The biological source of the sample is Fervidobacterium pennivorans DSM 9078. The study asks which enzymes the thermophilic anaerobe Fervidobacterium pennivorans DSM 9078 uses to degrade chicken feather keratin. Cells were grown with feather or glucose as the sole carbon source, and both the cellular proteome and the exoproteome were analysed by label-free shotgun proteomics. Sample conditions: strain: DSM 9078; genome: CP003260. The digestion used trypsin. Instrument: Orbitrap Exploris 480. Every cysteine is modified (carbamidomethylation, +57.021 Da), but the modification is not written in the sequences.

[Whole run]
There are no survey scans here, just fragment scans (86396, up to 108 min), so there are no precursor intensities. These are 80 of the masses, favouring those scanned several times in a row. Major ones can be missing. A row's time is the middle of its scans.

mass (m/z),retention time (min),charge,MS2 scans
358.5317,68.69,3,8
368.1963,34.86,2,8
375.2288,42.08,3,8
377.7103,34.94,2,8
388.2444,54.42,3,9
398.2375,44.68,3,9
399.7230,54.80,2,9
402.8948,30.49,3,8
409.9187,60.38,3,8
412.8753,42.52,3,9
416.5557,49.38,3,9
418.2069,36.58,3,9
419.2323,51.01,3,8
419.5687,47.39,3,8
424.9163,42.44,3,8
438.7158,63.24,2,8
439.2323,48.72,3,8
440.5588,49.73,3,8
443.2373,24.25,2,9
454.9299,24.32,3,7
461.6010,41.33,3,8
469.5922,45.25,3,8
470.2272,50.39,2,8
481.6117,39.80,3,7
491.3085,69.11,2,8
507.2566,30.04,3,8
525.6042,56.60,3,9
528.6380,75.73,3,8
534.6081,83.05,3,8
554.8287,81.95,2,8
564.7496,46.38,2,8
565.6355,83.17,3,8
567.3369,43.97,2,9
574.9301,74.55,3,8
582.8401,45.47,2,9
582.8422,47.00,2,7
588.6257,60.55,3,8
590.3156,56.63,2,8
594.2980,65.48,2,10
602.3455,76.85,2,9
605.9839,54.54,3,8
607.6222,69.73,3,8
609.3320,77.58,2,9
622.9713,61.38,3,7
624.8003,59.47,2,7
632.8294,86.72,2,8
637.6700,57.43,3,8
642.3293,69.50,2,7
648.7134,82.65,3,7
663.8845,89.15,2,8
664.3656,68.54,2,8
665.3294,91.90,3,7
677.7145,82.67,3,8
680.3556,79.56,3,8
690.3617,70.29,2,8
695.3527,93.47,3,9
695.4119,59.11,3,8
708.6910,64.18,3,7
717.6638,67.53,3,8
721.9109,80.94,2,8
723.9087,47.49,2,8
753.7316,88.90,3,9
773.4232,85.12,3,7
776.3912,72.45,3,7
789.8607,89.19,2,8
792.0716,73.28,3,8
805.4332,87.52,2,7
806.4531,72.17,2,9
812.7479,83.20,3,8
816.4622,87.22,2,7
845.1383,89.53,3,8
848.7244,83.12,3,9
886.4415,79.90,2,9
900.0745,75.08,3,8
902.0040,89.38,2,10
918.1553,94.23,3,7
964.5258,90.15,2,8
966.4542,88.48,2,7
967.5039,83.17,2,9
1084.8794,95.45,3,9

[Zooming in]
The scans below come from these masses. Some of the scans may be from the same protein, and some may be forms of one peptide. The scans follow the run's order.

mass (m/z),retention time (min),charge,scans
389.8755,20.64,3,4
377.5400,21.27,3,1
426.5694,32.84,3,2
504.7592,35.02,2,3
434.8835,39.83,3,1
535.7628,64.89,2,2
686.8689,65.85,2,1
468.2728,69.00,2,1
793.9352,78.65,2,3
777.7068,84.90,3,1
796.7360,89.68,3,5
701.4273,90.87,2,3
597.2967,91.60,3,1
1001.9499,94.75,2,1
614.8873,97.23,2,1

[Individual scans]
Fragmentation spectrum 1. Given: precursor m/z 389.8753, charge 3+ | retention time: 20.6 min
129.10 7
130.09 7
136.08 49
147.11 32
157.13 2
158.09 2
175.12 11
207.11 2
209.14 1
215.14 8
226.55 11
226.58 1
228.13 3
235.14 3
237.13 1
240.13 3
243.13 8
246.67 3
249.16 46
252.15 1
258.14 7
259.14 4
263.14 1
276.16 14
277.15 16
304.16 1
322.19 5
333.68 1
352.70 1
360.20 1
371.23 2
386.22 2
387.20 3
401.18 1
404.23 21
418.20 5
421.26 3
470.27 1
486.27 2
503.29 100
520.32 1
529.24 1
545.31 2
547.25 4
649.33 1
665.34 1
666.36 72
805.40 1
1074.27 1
Suggested sequence: ALHVVTENER (strong)
Source protein: Galactokinase (Ferpe_0844, H9UBR7)
What each peak is: 157.13: a(2), 158.09: y(1)-NH3, 175.12: y(1), 304.16: y(2), 322.19: b(3), 401.18: y(3)-NH3, 418.20: y(3), 421.26: b(4), 520.32: b(5), 529.24: y(4)-H2O, 547.25: y(4)

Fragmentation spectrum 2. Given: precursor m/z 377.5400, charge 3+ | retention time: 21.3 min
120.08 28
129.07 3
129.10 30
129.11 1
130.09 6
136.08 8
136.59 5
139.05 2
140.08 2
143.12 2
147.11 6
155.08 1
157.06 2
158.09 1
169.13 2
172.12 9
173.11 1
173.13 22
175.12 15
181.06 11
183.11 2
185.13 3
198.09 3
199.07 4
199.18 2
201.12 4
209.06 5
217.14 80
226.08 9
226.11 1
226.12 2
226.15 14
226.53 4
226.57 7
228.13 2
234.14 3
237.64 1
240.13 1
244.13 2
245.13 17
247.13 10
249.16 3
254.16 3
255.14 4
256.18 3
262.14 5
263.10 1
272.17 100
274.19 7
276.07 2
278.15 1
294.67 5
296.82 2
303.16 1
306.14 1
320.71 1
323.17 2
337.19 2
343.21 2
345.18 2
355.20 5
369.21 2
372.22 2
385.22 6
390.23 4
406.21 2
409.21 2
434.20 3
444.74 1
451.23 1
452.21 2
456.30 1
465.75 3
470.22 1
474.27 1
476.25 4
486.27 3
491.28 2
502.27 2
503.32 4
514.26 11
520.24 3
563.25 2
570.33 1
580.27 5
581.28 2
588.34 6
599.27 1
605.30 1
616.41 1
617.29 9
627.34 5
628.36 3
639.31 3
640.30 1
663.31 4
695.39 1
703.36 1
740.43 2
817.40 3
Suggested sequence: unassigned

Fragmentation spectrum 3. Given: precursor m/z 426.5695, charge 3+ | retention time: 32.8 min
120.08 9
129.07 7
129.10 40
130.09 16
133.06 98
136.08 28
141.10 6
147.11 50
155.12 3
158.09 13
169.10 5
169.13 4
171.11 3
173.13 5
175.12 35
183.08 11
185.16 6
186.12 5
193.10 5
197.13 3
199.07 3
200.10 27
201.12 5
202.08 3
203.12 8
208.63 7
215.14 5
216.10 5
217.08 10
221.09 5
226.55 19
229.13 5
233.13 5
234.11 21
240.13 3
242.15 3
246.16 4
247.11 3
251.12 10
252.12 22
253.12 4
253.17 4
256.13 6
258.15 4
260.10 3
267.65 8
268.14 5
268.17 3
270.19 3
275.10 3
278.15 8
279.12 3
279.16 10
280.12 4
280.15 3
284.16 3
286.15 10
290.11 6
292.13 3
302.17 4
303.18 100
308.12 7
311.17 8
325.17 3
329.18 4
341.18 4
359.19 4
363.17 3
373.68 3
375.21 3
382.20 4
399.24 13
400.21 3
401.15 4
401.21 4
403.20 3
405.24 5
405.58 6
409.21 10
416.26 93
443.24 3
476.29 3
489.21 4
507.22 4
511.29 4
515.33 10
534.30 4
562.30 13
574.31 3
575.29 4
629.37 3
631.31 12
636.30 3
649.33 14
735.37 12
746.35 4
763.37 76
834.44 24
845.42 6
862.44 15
Suggested sequence: LREYSNVLGAR (very strong)
Source protein: Galactokinase (Ferpe_0844, H9UBR7)
What each peak is: 129.07: internal GA, 136.08: immonium Y, 158.09: y(1)-NH3, 171.11: internal LG, 175.12: y(1), 202.08: internal SN, 208.63: y(4)²⁺, 229.13: y(2)-NH3, 242.15: internal LGA, 246.16: y(2), 253.17: b(2)-NH3, 270.19: b(2), 286.15: y(3)-NH3, 303.18: y(3), 325.17: b(5)²⁺, 373.68: b(6)-NH3²⁺, 382.20: b(3)-NH3, 399.24: b(3), 416.26: y(4), 515.33: y(5), 562.30: b(4), 629.37: y(6), 631.31: b(5)-H2O, 649.33: b(5), 735.37: a(6), 746.35: b(6)-NH3, 763.37: b(6), 834.44: a(7), 845.42: b(7)-NH3, 862.44: b(7)

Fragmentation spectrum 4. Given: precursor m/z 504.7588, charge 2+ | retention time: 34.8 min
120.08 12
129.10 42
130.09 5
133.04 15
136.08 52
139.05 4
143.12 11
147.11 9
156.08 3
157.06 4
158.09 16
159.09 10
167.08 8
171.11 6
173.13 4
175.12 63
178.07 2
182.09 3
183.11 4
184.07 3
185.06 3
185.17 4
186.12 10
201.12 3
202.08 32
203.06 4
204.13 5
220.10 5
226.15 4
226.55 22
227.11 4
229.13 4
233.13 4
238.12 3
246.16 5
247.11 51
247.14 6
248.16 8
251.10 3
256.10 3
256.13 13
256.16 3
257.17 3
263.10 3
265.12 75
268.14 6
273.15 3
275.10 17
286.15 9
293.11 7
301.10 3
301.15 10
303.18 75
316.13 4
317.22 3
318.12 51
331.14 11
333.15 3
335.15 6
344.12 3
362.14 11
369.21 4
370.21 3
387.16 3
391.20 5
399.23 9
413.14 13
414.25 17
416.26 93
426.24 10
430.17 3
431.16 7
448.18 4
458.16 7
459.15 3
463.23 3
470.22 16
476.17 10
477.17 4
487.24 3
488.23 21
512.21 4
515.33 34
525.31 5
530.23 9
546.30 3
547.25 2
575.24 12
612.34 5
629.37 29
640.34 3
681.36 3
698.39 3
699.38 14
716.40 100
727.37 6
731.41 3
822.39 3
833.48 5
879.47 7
Compared with scan 3, the neutral mass is about 269.18 Da lighter. The peaks in common include that scan's y(1), y(2), y(3), y(4), y(5) and y(6). Moved by the same mass: scan 3's b(4) to 293.11 (b(2) here).
Suggested sequence: EYSNVLGAR (very strong)
Source protein: Galactokinase (Ferpe_0844, H9UBR7)
What each peak is: 136.08: immonium Y, 143.12: internal LG-CO, 158.09: y(1)-NH3, 171.11: internal LG, 175.12: y(1), 184.07: internal SN-H2O, 202.08: internal SN, 229.13: y(2)-NH3, 246.16: y(2), 251.10: internal YS, 265.12: a(2), 275.10: b(2)-H2O, 286.15: y(3)-NH3, 293.11: b(2), 301.15: internal SNV, 303.18: y(3), 362.14: b(3)-H2O, 399.23: y(4)-NH3, 416.26: y(4), 476.17: b(4)-H2O, 515.33: y(5), 575.24: b(5)-H2O, 612.34: y(6)-NH3, 629.37: y(6), 698.39: y(7)-H2O, 699.38: y(7)-NH3, 716.40: y(7), 879.47: y(8)

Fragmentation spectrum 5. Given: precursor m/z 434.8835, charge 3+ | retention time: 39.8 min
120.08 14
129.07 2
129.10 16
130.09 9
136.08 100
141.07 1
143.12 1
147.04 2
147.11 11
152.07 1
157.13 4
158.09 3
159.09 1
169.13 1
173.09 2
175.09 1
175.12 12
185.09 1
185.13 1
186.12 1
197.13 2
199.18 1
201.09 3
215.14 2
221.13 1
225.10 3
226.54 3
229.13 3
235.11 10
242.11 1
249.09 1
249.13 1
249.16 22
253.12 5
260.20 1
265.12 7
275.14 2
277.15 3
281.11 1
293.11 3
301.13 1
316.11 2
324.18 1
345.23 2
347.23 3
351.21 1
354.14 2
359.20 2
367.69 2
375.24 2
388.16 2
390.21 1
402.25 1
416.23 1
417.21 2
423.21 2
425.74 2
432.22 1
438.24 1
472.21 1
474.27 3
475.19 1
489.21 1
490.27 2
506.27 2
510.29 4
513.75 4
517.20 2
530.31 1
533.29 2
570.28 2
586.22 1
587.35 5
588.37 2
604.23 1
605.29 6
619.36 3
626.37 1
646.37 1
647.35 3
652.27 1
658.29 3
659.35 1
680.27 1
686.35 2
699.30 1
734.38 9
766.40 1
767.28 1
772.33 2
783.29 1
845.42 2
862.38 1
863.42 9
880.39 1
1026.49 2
Suggested sequence: YLYESHYSLK (very strong)
Source protein: Galactokinase (Ferpe_0844, H9UBR7)
What each peak is: 129.10: y(1)-H2O, 130.09: y(1)-NH3, 136.08: immonium Y, 147.11: y(1), 225.10: internal SH, 249.16: a(2), 260.20: y(2), 265.12: internal YE-CO, 277.15: b(2), 293.11: internal YE, 301.13: internal HY, 324.18: y(5)²⁺, 347.23: y(3), 354.14: internal ESH, 367.69: y(6)²⁺, 388.16: internal SHY, 423.21: y(7)-H2O²⁺, 432.22: y(7)²⁺, 510.29: y(4), 513.75: y(8)²⁺, 517.20: internal YESH, 647.35: y(5), 734.38: y(6), 845.42: y(7)-H2O, 863.42: y(7), 1026.49: y(8)

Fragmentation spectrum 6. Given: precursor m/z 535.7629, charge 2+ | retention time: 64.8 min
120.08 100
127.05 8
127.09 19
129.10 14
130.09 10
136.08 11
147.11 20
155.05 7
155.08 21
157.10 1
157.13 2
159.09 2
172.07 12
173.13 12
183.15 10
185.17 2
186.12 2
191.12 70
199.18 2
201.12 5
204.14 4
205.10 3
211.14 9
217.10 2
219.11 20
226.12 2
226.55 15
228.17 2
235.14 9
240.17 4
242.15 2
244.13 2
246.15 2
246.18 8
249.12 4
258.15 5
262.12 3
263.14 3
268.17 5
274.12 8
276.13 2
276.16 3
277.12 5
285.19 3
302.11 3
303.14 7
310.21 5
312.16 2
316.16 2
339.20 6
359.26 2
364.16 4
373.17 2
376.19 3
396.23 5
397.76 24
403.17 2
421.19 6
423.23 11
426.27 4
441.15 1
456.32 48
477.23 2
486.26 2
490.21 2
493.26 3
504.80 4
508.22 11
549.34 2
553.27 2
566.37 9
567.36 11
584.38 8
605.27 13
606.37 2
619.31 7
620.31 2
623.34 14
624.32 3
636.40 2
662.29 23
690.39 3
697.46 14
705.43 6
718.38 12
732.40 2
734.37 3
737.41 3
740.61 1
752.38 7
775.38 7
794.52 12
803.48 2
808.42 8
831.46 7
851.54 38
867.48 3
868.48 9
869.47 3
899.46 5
Suggested sequence: GNFESIFEK (very strong)
Source protein: Galactokinase (Ferpe_0844, H9UBR7)
What each peak is: 120.08: immonium F, 129.10: y(1)-H2O, 130.09: y(1)-NH3, 147.11: y(1), 155.05: b(2)-NH3, 172.07: b(2), 258.15: y(2)-H2O, 276.16: y(2), 302.11: b(3)-NH3, 423.23: y(3), 477.23: internal FESI, 623.34: y(5), 734.37: y(6)-H2O, 752.38: y(6), 899.46: y(7)
Likely interfering peptide: AFGPIQPLVK, charge 2, m/z 535.33; its peaks: 219.11: b(2), 246.18: y(2), 359.26: y(3), 456.32: y(4), 584.38: y(5), 697.46: y(6), 794.52: y(7), 851.54: y(8)

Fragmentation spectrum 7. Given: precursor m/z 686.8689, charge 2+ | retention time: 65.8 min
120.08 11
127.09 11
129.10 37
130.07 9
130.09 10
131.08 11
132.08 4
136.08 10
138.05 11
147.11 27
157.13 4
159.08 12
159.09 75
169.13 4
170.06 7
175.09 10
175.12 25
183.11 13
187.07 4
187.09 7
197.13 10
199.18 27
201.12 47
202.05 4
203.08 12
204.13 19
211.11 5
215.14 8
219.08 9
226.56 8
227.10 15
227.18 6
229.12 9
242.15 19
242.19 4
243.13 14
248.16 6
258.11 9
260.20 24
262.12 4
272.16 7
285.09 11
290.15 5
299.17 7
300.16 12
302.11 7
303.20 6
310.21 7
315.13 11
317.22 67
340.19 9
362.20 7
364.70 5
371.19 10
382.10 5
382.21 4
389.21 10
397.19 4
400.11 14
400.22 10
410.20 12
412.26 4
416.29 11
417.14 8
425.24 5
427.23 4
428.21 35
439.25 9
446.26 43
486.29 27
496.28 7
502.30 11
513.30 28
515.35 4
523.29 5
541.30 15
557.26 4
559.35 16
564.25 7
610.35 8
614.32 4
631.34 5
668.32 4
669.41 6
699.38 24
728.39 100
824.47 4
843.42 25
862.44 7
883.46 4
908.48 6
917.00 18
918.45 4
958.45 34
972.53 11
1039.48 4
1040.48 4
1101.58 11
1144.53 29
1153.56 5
Suggested sequence: SALEDDNLVLVGK (strong)
Source protein: Galactokinase (Ferpe_0844, H9UBR7)
What each peak is: 129.10: y(1)-H2O, 130.09: y(1)-NH3, 131.08: a(2), 147.11: y(1), 159.08: b(2), 204.13: y(2), 272.16: b(3), 303.20: y(3), 416.29: y(4), 515.35: y(5), 972.53: y(9), 1101.58: y(10)

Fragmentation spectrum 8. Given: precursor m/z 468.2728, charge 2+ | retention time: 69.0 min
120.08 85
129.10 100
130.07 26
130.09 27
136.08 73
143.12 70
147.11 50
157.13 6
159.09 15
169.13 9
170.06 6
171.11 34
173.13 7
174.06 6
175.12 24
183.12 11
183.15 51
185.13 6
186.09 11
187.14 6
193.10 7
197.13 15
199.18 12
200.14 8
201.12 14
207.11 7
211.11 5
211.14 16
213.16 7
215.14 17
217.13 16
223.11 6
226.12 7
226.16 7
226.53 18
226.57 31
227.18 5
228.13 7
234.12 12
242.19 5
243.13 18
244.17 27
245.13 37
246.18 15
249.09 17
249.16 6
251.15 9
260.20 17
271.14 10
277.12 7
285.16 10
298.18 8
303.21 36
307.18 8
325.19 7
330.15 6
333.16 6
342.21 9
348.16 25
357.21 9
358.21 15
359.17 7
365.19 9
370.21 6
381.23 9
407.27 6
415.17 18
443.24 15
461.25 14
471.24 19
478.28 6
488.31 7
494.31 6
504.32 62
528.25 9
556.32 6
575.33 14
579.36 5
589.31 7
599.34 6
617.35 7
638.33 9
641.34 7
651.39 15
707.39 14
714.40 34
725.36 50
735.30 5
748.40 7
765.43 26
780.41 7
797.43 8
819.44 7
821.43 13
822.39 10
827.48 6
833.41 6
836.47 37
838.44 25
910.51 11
Suggested sequence: VANFPFIK (very strong)
Source protein: DNA replication protein (Ferpe_0686, H9UCD3)
What each peak is: 120.08: immonium F, 129.10: y(1)-H2O, 130.09: y(1)-NH3, 143.12: a(2), 147.11: y(1), 171.11: b(2), 242.19: y(2)-H2O, 260.20: y(2), 285.16: b(3), 333.16: internal ANF, 358.21: internal PFI, 359.17: internal NFP, 407.27: y(3), 504.32: y(4), 651.39: y(5), 748.40: y(6)-NH3, 765.43: y(6), 819.44: y(7)-NH3, 836.47: y(7)
Likely interfering peptide: YNHLLFELEVK, charge 3, m/z 468.92; its peaks: 246.18: y(2), 415.17: b(3), 488.31: y(4), 617.35: y(5), 641.34: b(5)

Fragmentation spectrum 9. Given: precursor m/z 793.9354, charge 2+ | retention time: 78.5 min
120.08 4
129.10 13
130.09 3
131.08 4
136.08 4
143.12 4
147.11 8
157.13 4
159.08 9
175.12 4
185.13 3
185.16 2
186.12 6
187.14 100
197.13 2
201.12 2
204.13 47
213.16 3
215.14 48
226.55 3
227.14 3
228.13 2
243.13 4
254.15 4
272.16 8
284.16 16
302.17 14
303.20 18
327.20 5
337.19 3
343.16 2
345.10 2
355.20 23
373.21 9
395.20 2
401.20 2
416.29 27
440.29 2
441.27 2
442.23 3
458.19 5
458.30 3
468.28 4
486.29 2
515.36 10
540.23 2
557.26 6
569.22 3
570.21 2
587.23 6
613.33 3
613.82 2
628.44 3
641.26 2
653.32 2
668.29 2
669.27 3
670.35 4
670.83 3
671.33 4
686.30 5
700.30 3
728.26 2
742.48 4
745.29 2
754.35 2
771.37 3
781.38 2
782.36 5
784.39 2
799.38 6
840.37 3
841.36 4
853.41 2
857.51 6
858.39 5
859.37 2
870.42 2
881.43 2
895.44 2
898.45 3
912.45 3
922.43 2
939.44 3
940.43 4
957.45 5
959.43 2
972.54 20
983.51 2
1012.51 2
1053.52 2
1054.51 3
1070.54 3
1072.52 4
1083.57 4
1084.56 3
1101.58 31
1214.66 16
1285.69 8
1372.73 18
Against scan 7, the neutral mass is about 214.13 Da heavier. Shared peaks include that scan's y(1), y(2), y(3), y(4), y(5), y(9) and y(10). Moved by the same mass: that scan's b(2) to 373.21 (b(4) here), b(3) to 486.29 (b(5) here).
Suggested sequence: TLSALEDDNLVLVGK (very strong)
Source protein: Galactokinase (Ferpe_0844, H9UBR7)
What each peak is: 129.10: y(1)-H2O, 130.09: y(1)-NH3, 131.08: internal SA-CO, 147.11: y(1), 157.13: internal AL-CO, 159.08: internal SA, 185.13: internal AL, 185.16: internal LV-CO, 186.12: y(2)-H2O, 187.14: a(2), 197.13: b(2)-H2O, 201.12: internal LS, 204.13: y(2), 213.16: internal LV, 215.14: b(2), 228.13: internal NL, 243.13: internal LE, 254.15: internal LSA-H2O, 272.16: internal LSA, 284.16: b(3)-H2O, 302.17: b(3), 303.20: y(3), 327.20: internal NLV, 343.16: internal DNL, 345.10: internal DDN, 355.20: b(4)-H2O, 373.21: b(4), 401.20: internal SALE, 416.29: y(4), 440.29: internal NLVL, 458.19: internal DDNL, 458.30: a(5), 468.28: b(5)-H2O, 486.29: b(5), 515.36: y(5), 628.44: y(6), 742.48: y(7), 857.51: y(8), 959.43: b(9), 972.54: y(9), 1054.51: b(10)-H2O, 1072.52: b(10), 1083.57: y(10)-H2O, 1084.56: y(10)-NH3, 1101.58: y(10), 1214.66: y(11), 1285.69: y(12), 1372.73: y(13)

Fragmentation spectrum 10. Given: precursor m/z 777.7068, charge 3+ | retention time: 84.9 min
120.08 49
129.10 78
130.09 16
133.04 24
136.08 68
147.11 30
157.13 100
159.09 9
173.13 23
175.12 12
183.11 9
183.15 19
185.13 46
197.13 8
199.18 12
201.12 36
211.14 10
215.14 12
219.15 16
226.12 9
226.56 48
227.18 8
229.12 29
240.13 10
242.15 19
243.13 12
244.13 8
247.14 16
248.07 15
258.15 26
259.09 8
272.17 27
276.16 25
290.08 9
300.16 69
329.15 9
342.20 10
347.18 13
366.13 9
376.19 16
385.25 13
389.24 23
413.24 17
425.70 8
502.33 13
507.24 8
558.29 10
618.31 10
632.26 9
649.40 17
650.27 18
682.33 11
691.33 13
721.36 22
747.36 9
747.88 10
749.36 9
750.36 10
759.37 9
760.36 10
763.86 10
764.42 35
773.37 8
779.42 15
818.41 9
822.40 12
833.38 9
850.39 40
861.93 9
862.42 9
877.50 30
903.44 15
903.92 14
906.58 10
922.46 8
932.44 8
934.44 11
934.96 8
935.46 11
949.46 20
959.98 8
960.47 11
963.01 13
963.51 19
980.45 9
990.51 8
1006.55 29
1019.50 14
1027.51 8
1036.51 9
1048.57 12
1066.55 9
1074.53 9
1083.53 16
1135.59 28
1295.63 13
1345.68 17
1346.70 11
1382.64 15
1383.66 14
Suggested sequence: SLKDNYEVSCEEIDFLIEK (very strong)
Source protein: Galactokinase (Ferpe_0844, H9UBR7)
What each peak is: 120.08: immonium F, 129.10: y(1)-H2O, 130.09: y(1)-NH3, 133.04: immonium C(cam), 136.08: immonium Y, 147.11: y(1), 173.13: a(2), 183.11: b(2)-H2O, 201.12: b(2), 258.15: y(2)-H2O, 276.16: y(2), 376.19: internal IDF, 389.24: y(3), 425.70: b(7)²⁺, 502.33: y(4), 558.29: b(5), 649.40: y(5), 721.36: b(6), 764.42: y(6), 822.40: a(7), 833.38: b(7)-NH3, 850.39: b(7), 877.50: y(7), 932.44: b(8)-NH3, 949.46: b(8), 1006.55: y(8), 1036.51: b(9), 1135.59: y(9), 1295.63: y(10), 1382.64: y(11)

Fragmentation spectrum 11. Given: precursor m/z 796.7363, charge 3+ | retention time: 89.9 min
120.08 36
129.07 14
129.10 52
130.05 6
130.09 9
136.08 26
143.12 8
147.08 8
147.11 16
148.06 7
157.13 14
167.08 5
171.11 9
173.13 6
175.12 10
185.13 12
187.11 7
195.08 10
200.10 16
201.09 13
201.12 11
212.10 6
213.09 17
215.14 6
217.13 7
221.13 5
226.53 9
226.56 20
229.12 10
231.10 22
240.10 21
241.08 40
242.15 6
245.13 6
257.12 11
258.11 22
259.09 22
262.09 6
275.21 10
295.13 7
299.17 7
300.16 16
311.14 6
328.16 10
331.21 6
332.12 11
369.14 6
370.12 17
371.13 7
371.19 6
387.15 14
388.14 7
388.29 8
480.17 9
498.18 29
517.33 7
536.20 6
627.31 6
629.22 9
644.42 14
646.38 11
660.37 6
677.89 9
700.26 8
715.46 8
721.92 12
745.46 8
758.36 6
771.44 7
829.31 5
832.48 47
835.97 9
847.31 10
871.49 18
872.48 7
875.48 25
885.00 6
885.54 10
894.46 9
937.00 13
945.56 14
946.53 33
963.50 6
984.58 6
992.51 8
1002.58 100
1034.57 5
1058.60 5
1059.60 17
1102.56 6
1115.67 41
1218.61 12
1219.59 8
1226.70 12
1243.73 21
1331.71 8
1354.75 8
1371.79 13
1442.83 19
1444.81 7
Suggested sequence: unassigned

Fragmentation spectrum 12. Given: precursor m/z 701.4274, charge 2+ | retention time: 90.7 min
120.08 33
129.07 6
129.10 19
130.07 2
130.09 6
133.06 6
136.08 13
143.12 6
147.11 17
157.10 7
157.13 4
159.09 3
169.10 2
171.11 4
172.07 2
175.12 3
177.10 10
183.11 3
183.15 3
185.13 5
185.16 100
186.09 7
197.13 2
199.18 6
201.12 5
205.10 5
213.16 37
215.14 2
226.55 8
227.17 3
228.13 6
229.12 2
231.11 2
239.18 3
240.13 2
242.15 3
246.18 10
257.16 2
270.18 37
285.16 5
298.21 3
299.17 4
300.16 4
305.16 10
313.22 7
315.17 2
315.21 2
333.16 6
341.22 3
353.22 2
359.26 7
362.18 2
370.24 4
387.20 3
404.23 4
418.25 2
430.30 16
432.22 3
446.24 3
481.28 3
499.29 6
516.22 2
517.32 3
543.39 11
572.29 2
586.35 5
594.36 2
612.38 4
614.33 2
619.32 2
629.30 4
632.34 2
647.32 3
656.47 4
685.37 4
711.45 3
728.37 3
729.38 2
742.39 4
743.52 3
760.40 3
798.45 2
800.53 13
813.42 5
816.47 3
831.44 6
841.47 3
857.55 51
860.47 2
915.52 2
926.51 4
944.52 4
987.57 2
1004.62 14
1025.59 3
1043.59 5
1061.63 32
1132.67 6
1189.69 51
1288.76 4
Suggested sequence: IVGAGFGGSIIALVK (very strong)
Source protein: Galactokinase (Ferpe_0844, H9UBR7)
What each peak is: 120.08: immonium F, 129.07: internal GA, 129.10: y(1)-H2O, 130.09: y(1)-NH3, 147.11: y(1), 157.10: internal VG, 157.13: internal IA-CO, 177.10: internal GF-CO, 183.11: internal SI-H2O, 185.13: internal IA, 185.16: a(2), 186.09: internal GAG, 199.18: internal II-CO, 201.12: internal SI, 205.10: internal GF, 213.16: b(2), 227.17: internal II, 228.13: internal VGA, 246.18: y(2), 270.18: b(3), 285.16: internal VGAG, 298.21: internal IIA, 313.22: a(4), 315.17: internal GGSI, 333.16: internal GAGF, 341.22: b(4), 359.26: y(3), 430.30: y(4), 543.39: y(5), 586.35: y(13)-H2O²⁺, 656.47: y(6), 728.37: b(9)-H2O, 800.53: y(8), 857.55: y(9), 1004.62: y(10), 1043.59: b(12), 1061.63: y(11), 1132.67: y(12), 1189.69: y(13), 1288.76: y(14)

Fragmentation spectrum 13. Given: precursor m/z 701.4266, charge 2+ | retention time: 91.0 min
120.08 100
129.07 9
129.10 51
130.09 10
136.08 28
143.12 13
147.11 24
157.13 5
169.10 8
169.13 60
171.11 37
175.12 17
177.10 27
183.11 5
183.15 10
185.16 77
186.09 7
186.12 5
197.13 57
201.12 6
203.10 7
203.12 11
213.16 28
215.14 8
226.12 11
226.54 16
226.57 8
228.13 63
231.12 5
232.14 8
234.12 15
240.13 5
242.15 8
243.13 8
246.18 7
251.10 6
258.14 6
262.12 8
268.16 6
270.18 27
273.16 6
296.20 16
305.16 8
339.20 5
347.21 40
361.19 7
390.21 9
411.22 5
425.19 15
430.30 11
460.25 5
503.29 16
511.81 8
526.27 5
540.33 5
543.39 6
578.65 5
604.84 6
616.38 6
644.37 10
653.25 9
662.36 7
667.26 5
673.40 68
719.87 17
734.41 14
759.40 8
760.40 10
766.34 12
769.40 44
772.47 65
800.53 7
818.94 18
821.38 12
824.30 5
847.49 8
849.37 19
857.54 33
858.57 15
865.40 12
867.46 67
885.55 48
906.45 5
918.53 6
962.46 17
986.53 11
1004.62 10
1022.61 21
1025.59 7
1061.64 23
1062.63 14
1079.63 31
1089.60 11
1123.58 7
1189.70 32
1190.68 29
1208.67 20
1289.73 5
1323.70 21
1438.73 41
The same precursor as scan 12 and at about the same time. Recurring here: scan 12's y(2), y(4), y(5), y(8), y(9), y(10), y(11) and y(13).
Suggested sequence: IVGAGFGGSIIALVK (very strong)
Source protein: Galactokinase (Ferpe_0844, H9UBR7)
What each peak is: 120.08: immonium F, 129.10: y(1)-H2O, 130.09: y(1)-NH3, 147.11: y(1), 185.16: a(2), 186.09: internal GAG, 213.16: b(2), 228.13: internal VGA, 240.13: internal GSI-H2O, 246.18: y(2), 258.14: internal GSI, 262.12: internal GFG, 270.18: b(3), 430.30: y(4), 543.39: y(5), 800.53: y(8), 857.54: y(9), 1004.62: y(10), 1025.59: b(12)-H2O, 1061.64: y(11), 1189.70: y(13)

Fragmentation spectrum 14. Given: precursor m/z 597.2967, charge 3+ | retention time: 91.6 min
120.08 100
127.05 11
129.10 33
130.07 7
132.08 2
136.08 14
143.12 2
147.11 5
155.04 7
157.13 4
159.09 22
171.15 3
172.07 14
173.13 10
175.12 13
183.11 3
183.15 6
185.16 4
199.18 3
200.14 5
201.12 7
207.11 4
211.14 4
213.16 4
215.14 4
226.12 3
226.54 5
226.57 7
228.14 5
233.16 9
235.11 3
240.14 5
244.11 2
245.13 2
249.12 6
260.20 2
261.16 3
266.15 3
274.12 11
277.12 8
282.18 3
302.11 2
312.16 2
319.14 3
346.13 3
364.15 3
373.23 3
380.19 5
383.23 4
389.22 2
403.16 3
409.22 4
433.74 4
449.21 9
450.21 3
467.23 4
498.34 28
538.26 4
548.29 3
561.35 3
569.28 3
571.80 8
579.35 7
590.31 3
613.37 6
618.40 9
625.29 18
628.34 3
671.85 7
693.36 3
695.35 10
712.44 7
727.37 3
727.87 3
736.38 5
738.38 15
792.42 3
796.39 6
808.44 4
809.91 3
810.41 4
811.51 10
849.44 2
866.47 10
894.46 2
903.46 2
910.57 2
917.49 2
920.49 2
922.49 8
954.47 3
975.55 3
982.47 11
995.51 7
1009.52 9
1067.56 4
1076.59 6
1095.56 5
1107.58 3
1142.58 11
Relative to scan 6, the neutral mass is about 719.36 Da heavier. The peaks in common include scan 6's b(2). Shifted by that mass: scan 6's y(1) to 866.47 (y(7) here), y(2) to 995.51 (y(8) here), y(3) to 1142.58 (y(9) here).
Suggested sequence: GNFESIFEKISEAYR (very strong)
Source protein: Galactokinase (Ferpe_0844, H9UBR7)
What each peak is: 120.08: immonium F, 136.08: immonium Y, 155.04: b(2)-NH3, 172.07: b(2), 175.12: y(1), 302.11: b(3)-NH3, 319.14: b(3), 364.15: internal FES, 409.22: y(3), 433.74: y(7)²⁺, 538.26: y(4), 571.80: y(9)²⁺, 625.29: y(5), 628.34: y(10)²⁺, 671.85: y(11)²⁺, 727.37: y(12)-H2O²⁺, 727.87: y(12)-H2O²⁺ isotope, 736.38: y(12)²⁺, 738.38: y(6), 809.91: y(13)²⁺, 810.41: y(13)²⁺ isotope, 849.44: y(7)-NH3, 866.47: y(7), 995.51: y(8), 1142.58: y(9)

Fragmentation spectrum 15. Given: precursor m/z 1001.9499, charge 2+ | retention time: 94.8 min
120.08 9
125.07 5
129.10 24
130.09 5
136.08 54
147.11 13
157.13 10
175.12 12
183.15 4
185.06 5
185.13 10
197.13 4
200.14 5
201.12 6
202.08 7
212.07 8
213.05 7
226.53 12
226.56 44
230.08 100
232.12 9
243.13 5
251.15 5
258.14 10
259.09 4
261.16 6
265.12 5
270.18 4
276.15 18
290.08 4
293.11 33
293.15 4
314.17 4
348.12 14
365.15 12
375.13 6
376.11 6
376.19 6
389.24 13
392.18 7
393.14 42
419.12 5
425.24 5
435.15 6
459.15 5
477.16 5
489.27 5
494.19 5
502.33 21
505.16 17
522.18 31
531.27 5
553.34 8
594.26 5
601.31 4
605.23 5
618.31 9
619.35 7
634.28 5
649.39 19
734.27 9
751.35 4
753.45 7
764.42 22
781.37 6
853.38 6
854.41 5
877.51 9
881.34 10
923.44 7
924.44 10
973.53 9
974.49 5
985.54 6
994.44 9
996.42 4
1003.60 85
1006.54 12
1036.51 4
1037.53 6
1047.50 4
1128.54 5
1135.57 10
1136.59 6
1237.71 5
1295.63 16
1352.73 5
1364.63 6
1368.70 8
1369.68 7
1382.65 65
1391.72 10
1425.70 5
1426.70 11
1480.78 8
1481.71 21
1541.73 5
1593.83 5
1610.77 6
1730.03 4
Relative to scan 10, the neutral mass is about 328.21 Da lighter. Shared peaks include scan 10's y(4), y(5), y(6), y(7), y(8), y(9), y(10) and y(11). Shifted by that mass: that scan's b(5) to 230.08 (b(2) here), b(6) to 393.14 (b(3) here), b(7) to 522.18 (b(4) here).
Suggested sequence: DNYEVSCEEIDFLIEK (very strong)
Source protein: Galactokinase (Ferpe_0844, H9UBR7)
What each peak is: 120.08: immonium F, 129.10: y(1)-H2O, 130.09: y(1)-NH3, 136.08: immonium Y, 147.11: y(1), 202.08: a(2), 212.07: b(2)-H2O, 213.05: b(2)-NH3, 230.08: b(2), 243.13: internal EI, 258.14: y(2)-H2O, 259.09: internal EE, 261.16: internal FL, 265.12: internal YE-CO, 276.15: y(2), 290.08: internal CE, 293.11: internal YE, 365.15: a(3), 375.13: b(3)-H2O, 376.11: b(3)-NH3, 376.19: internal IDF, 389.24: y(3), 392.18: internal YEV, 393.14: b(3), 419.12: internal CEE, 489.27: internal IDFL, 494.19: a(4), 502.33: y(4), 505.16: b(4)-NH3, 522.18: b(4), 649.39: y(5), 764.42: y(6), 877.51: y(7), 1006.54: y(8), 1135.57: y(9), 1295.63: y(10), 1364.63: y(11)-H2O, 1382.65: y(11), 1481.71: y(12), 1610.77: y(13)

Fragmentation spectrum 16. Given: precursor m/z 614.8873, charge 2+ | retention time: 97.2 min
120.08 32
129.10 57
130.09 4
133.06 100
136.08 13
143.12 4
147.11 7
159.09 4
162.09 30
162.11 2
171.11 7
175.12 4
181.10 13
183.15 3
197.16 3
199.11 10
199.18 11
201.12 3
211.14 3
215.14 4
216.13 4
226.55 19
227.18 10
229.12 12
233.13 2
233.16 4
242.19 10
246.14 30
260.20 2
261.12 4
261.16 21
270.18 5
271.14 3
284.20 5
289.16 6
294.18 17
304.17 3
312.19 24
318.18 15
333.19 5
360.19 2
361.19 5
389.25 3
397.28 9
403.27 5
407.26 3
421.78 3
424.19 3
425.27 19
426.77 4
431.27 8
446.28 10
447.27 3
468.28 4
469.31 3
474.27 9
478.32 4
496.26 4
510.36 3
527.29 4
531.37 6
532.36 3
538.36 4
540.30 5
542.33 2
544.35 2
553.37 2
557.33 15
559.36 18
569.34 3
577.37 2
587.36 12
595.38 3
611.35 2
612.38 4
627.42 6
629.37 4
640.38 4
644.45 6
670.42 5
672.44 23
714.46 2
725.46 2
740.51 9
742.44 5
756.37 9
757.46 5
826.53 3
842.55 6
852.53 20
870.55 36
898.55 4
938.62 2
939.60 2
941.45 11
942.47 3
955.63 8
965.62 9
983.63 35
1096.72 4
Suggested sequence: IKFGILPTLLN (very strong)
Source protein: Galactokinase (Ferpe_0844, H9UBR7)
What each peak is: 120.08: immonium F, 133.06: y(1), 143.12: internal GI-CO, 171.11: internal GI, 181.10: internal PT-H2O, 183.15: internal LP-CO, 199.11: internal PT, 199.18: internal IL-CO, 211.14: internal LP, 215.14: internal TL, 227.18: internal IL, 229.12: y(2)-NH3, 242.19: b(2), 246.14: y(2), 284.20: internal GIL, 294.18: internal LPT-H2O, 312.19: internal LPT, 318.18: internal FGI, 333.19: internal KFG, 389.25: b(3), 425.27: internal ILPT, 426.77: b(8)-H2O²⁺, 431.27: internal FGIL, 446.28: b(4), 531.37: a(5), 540.30: y(5)-NH3, 542.33: b(5)-NH3, 557.33: y(5), 559.36: b(5), 644.45: a(6), 670.42: y(6), 672.44: b(6), 842.55: a(8), 852.53: b(8)-H2O, 870.55: b(8), 955.63: a(9), 965.62: b(9)-H2O, 983.63: b(9), 1096.72: b(10)

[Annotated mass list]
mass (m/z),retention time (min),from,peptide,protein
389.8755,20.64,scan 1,ALHVVTENER,Galactokinase (H9UBR7)
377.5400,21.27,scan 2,unknown,-
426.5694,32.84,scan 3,LREYSNVLGAR,Galactokinase (H9UBR7)
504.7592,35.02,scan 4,EYSNVLGAR,Galactokinase (H9UBR7)
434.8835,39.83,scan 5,YLYESHYSLK,Galactokinase (H9UBR7)
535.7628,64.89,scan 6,GNFESIFEK,Galactokinase (H9UBR7)
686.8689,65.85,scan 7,SALEDDNLVLVGK,Galactokinase (H9UBR7)
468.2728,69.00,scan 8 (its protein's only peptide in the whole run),VANFPFIK,DNA replication protein (H9UCD3) (rests on one peptide)
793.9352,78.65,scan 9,TLSALEDDNLVLVGK,Galactokinase (H9UBR7)
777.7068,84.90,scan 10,SLKDNYEVSCEEIDFLIEK,Galactokinase (H9UBR7)
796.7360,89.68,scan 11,unknown,-
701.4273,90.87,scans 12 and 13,IVGAGFGGSIIALVK,Galactokinase (H9UBR7)
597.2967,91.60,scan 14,GNFESIFEKISEAYR,Galactokinase (H9UBR7)
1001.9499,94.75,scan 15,DNYEVSCEEIDFLIEK,Galactokinase (H9UBR7)
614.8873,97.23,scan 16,IKFGILPTLLN,Galactokinase (H9UBR7)

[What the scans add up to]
- Scans 1, 3, 4, 5, 6, 7, 9, 10, 12, 13, 14, 15 and 16: 12 peptides of Galactokinase (Ferpe_0844, H9UBR7). These scans cover residues 240-249 and 253-345 of its 356 residues.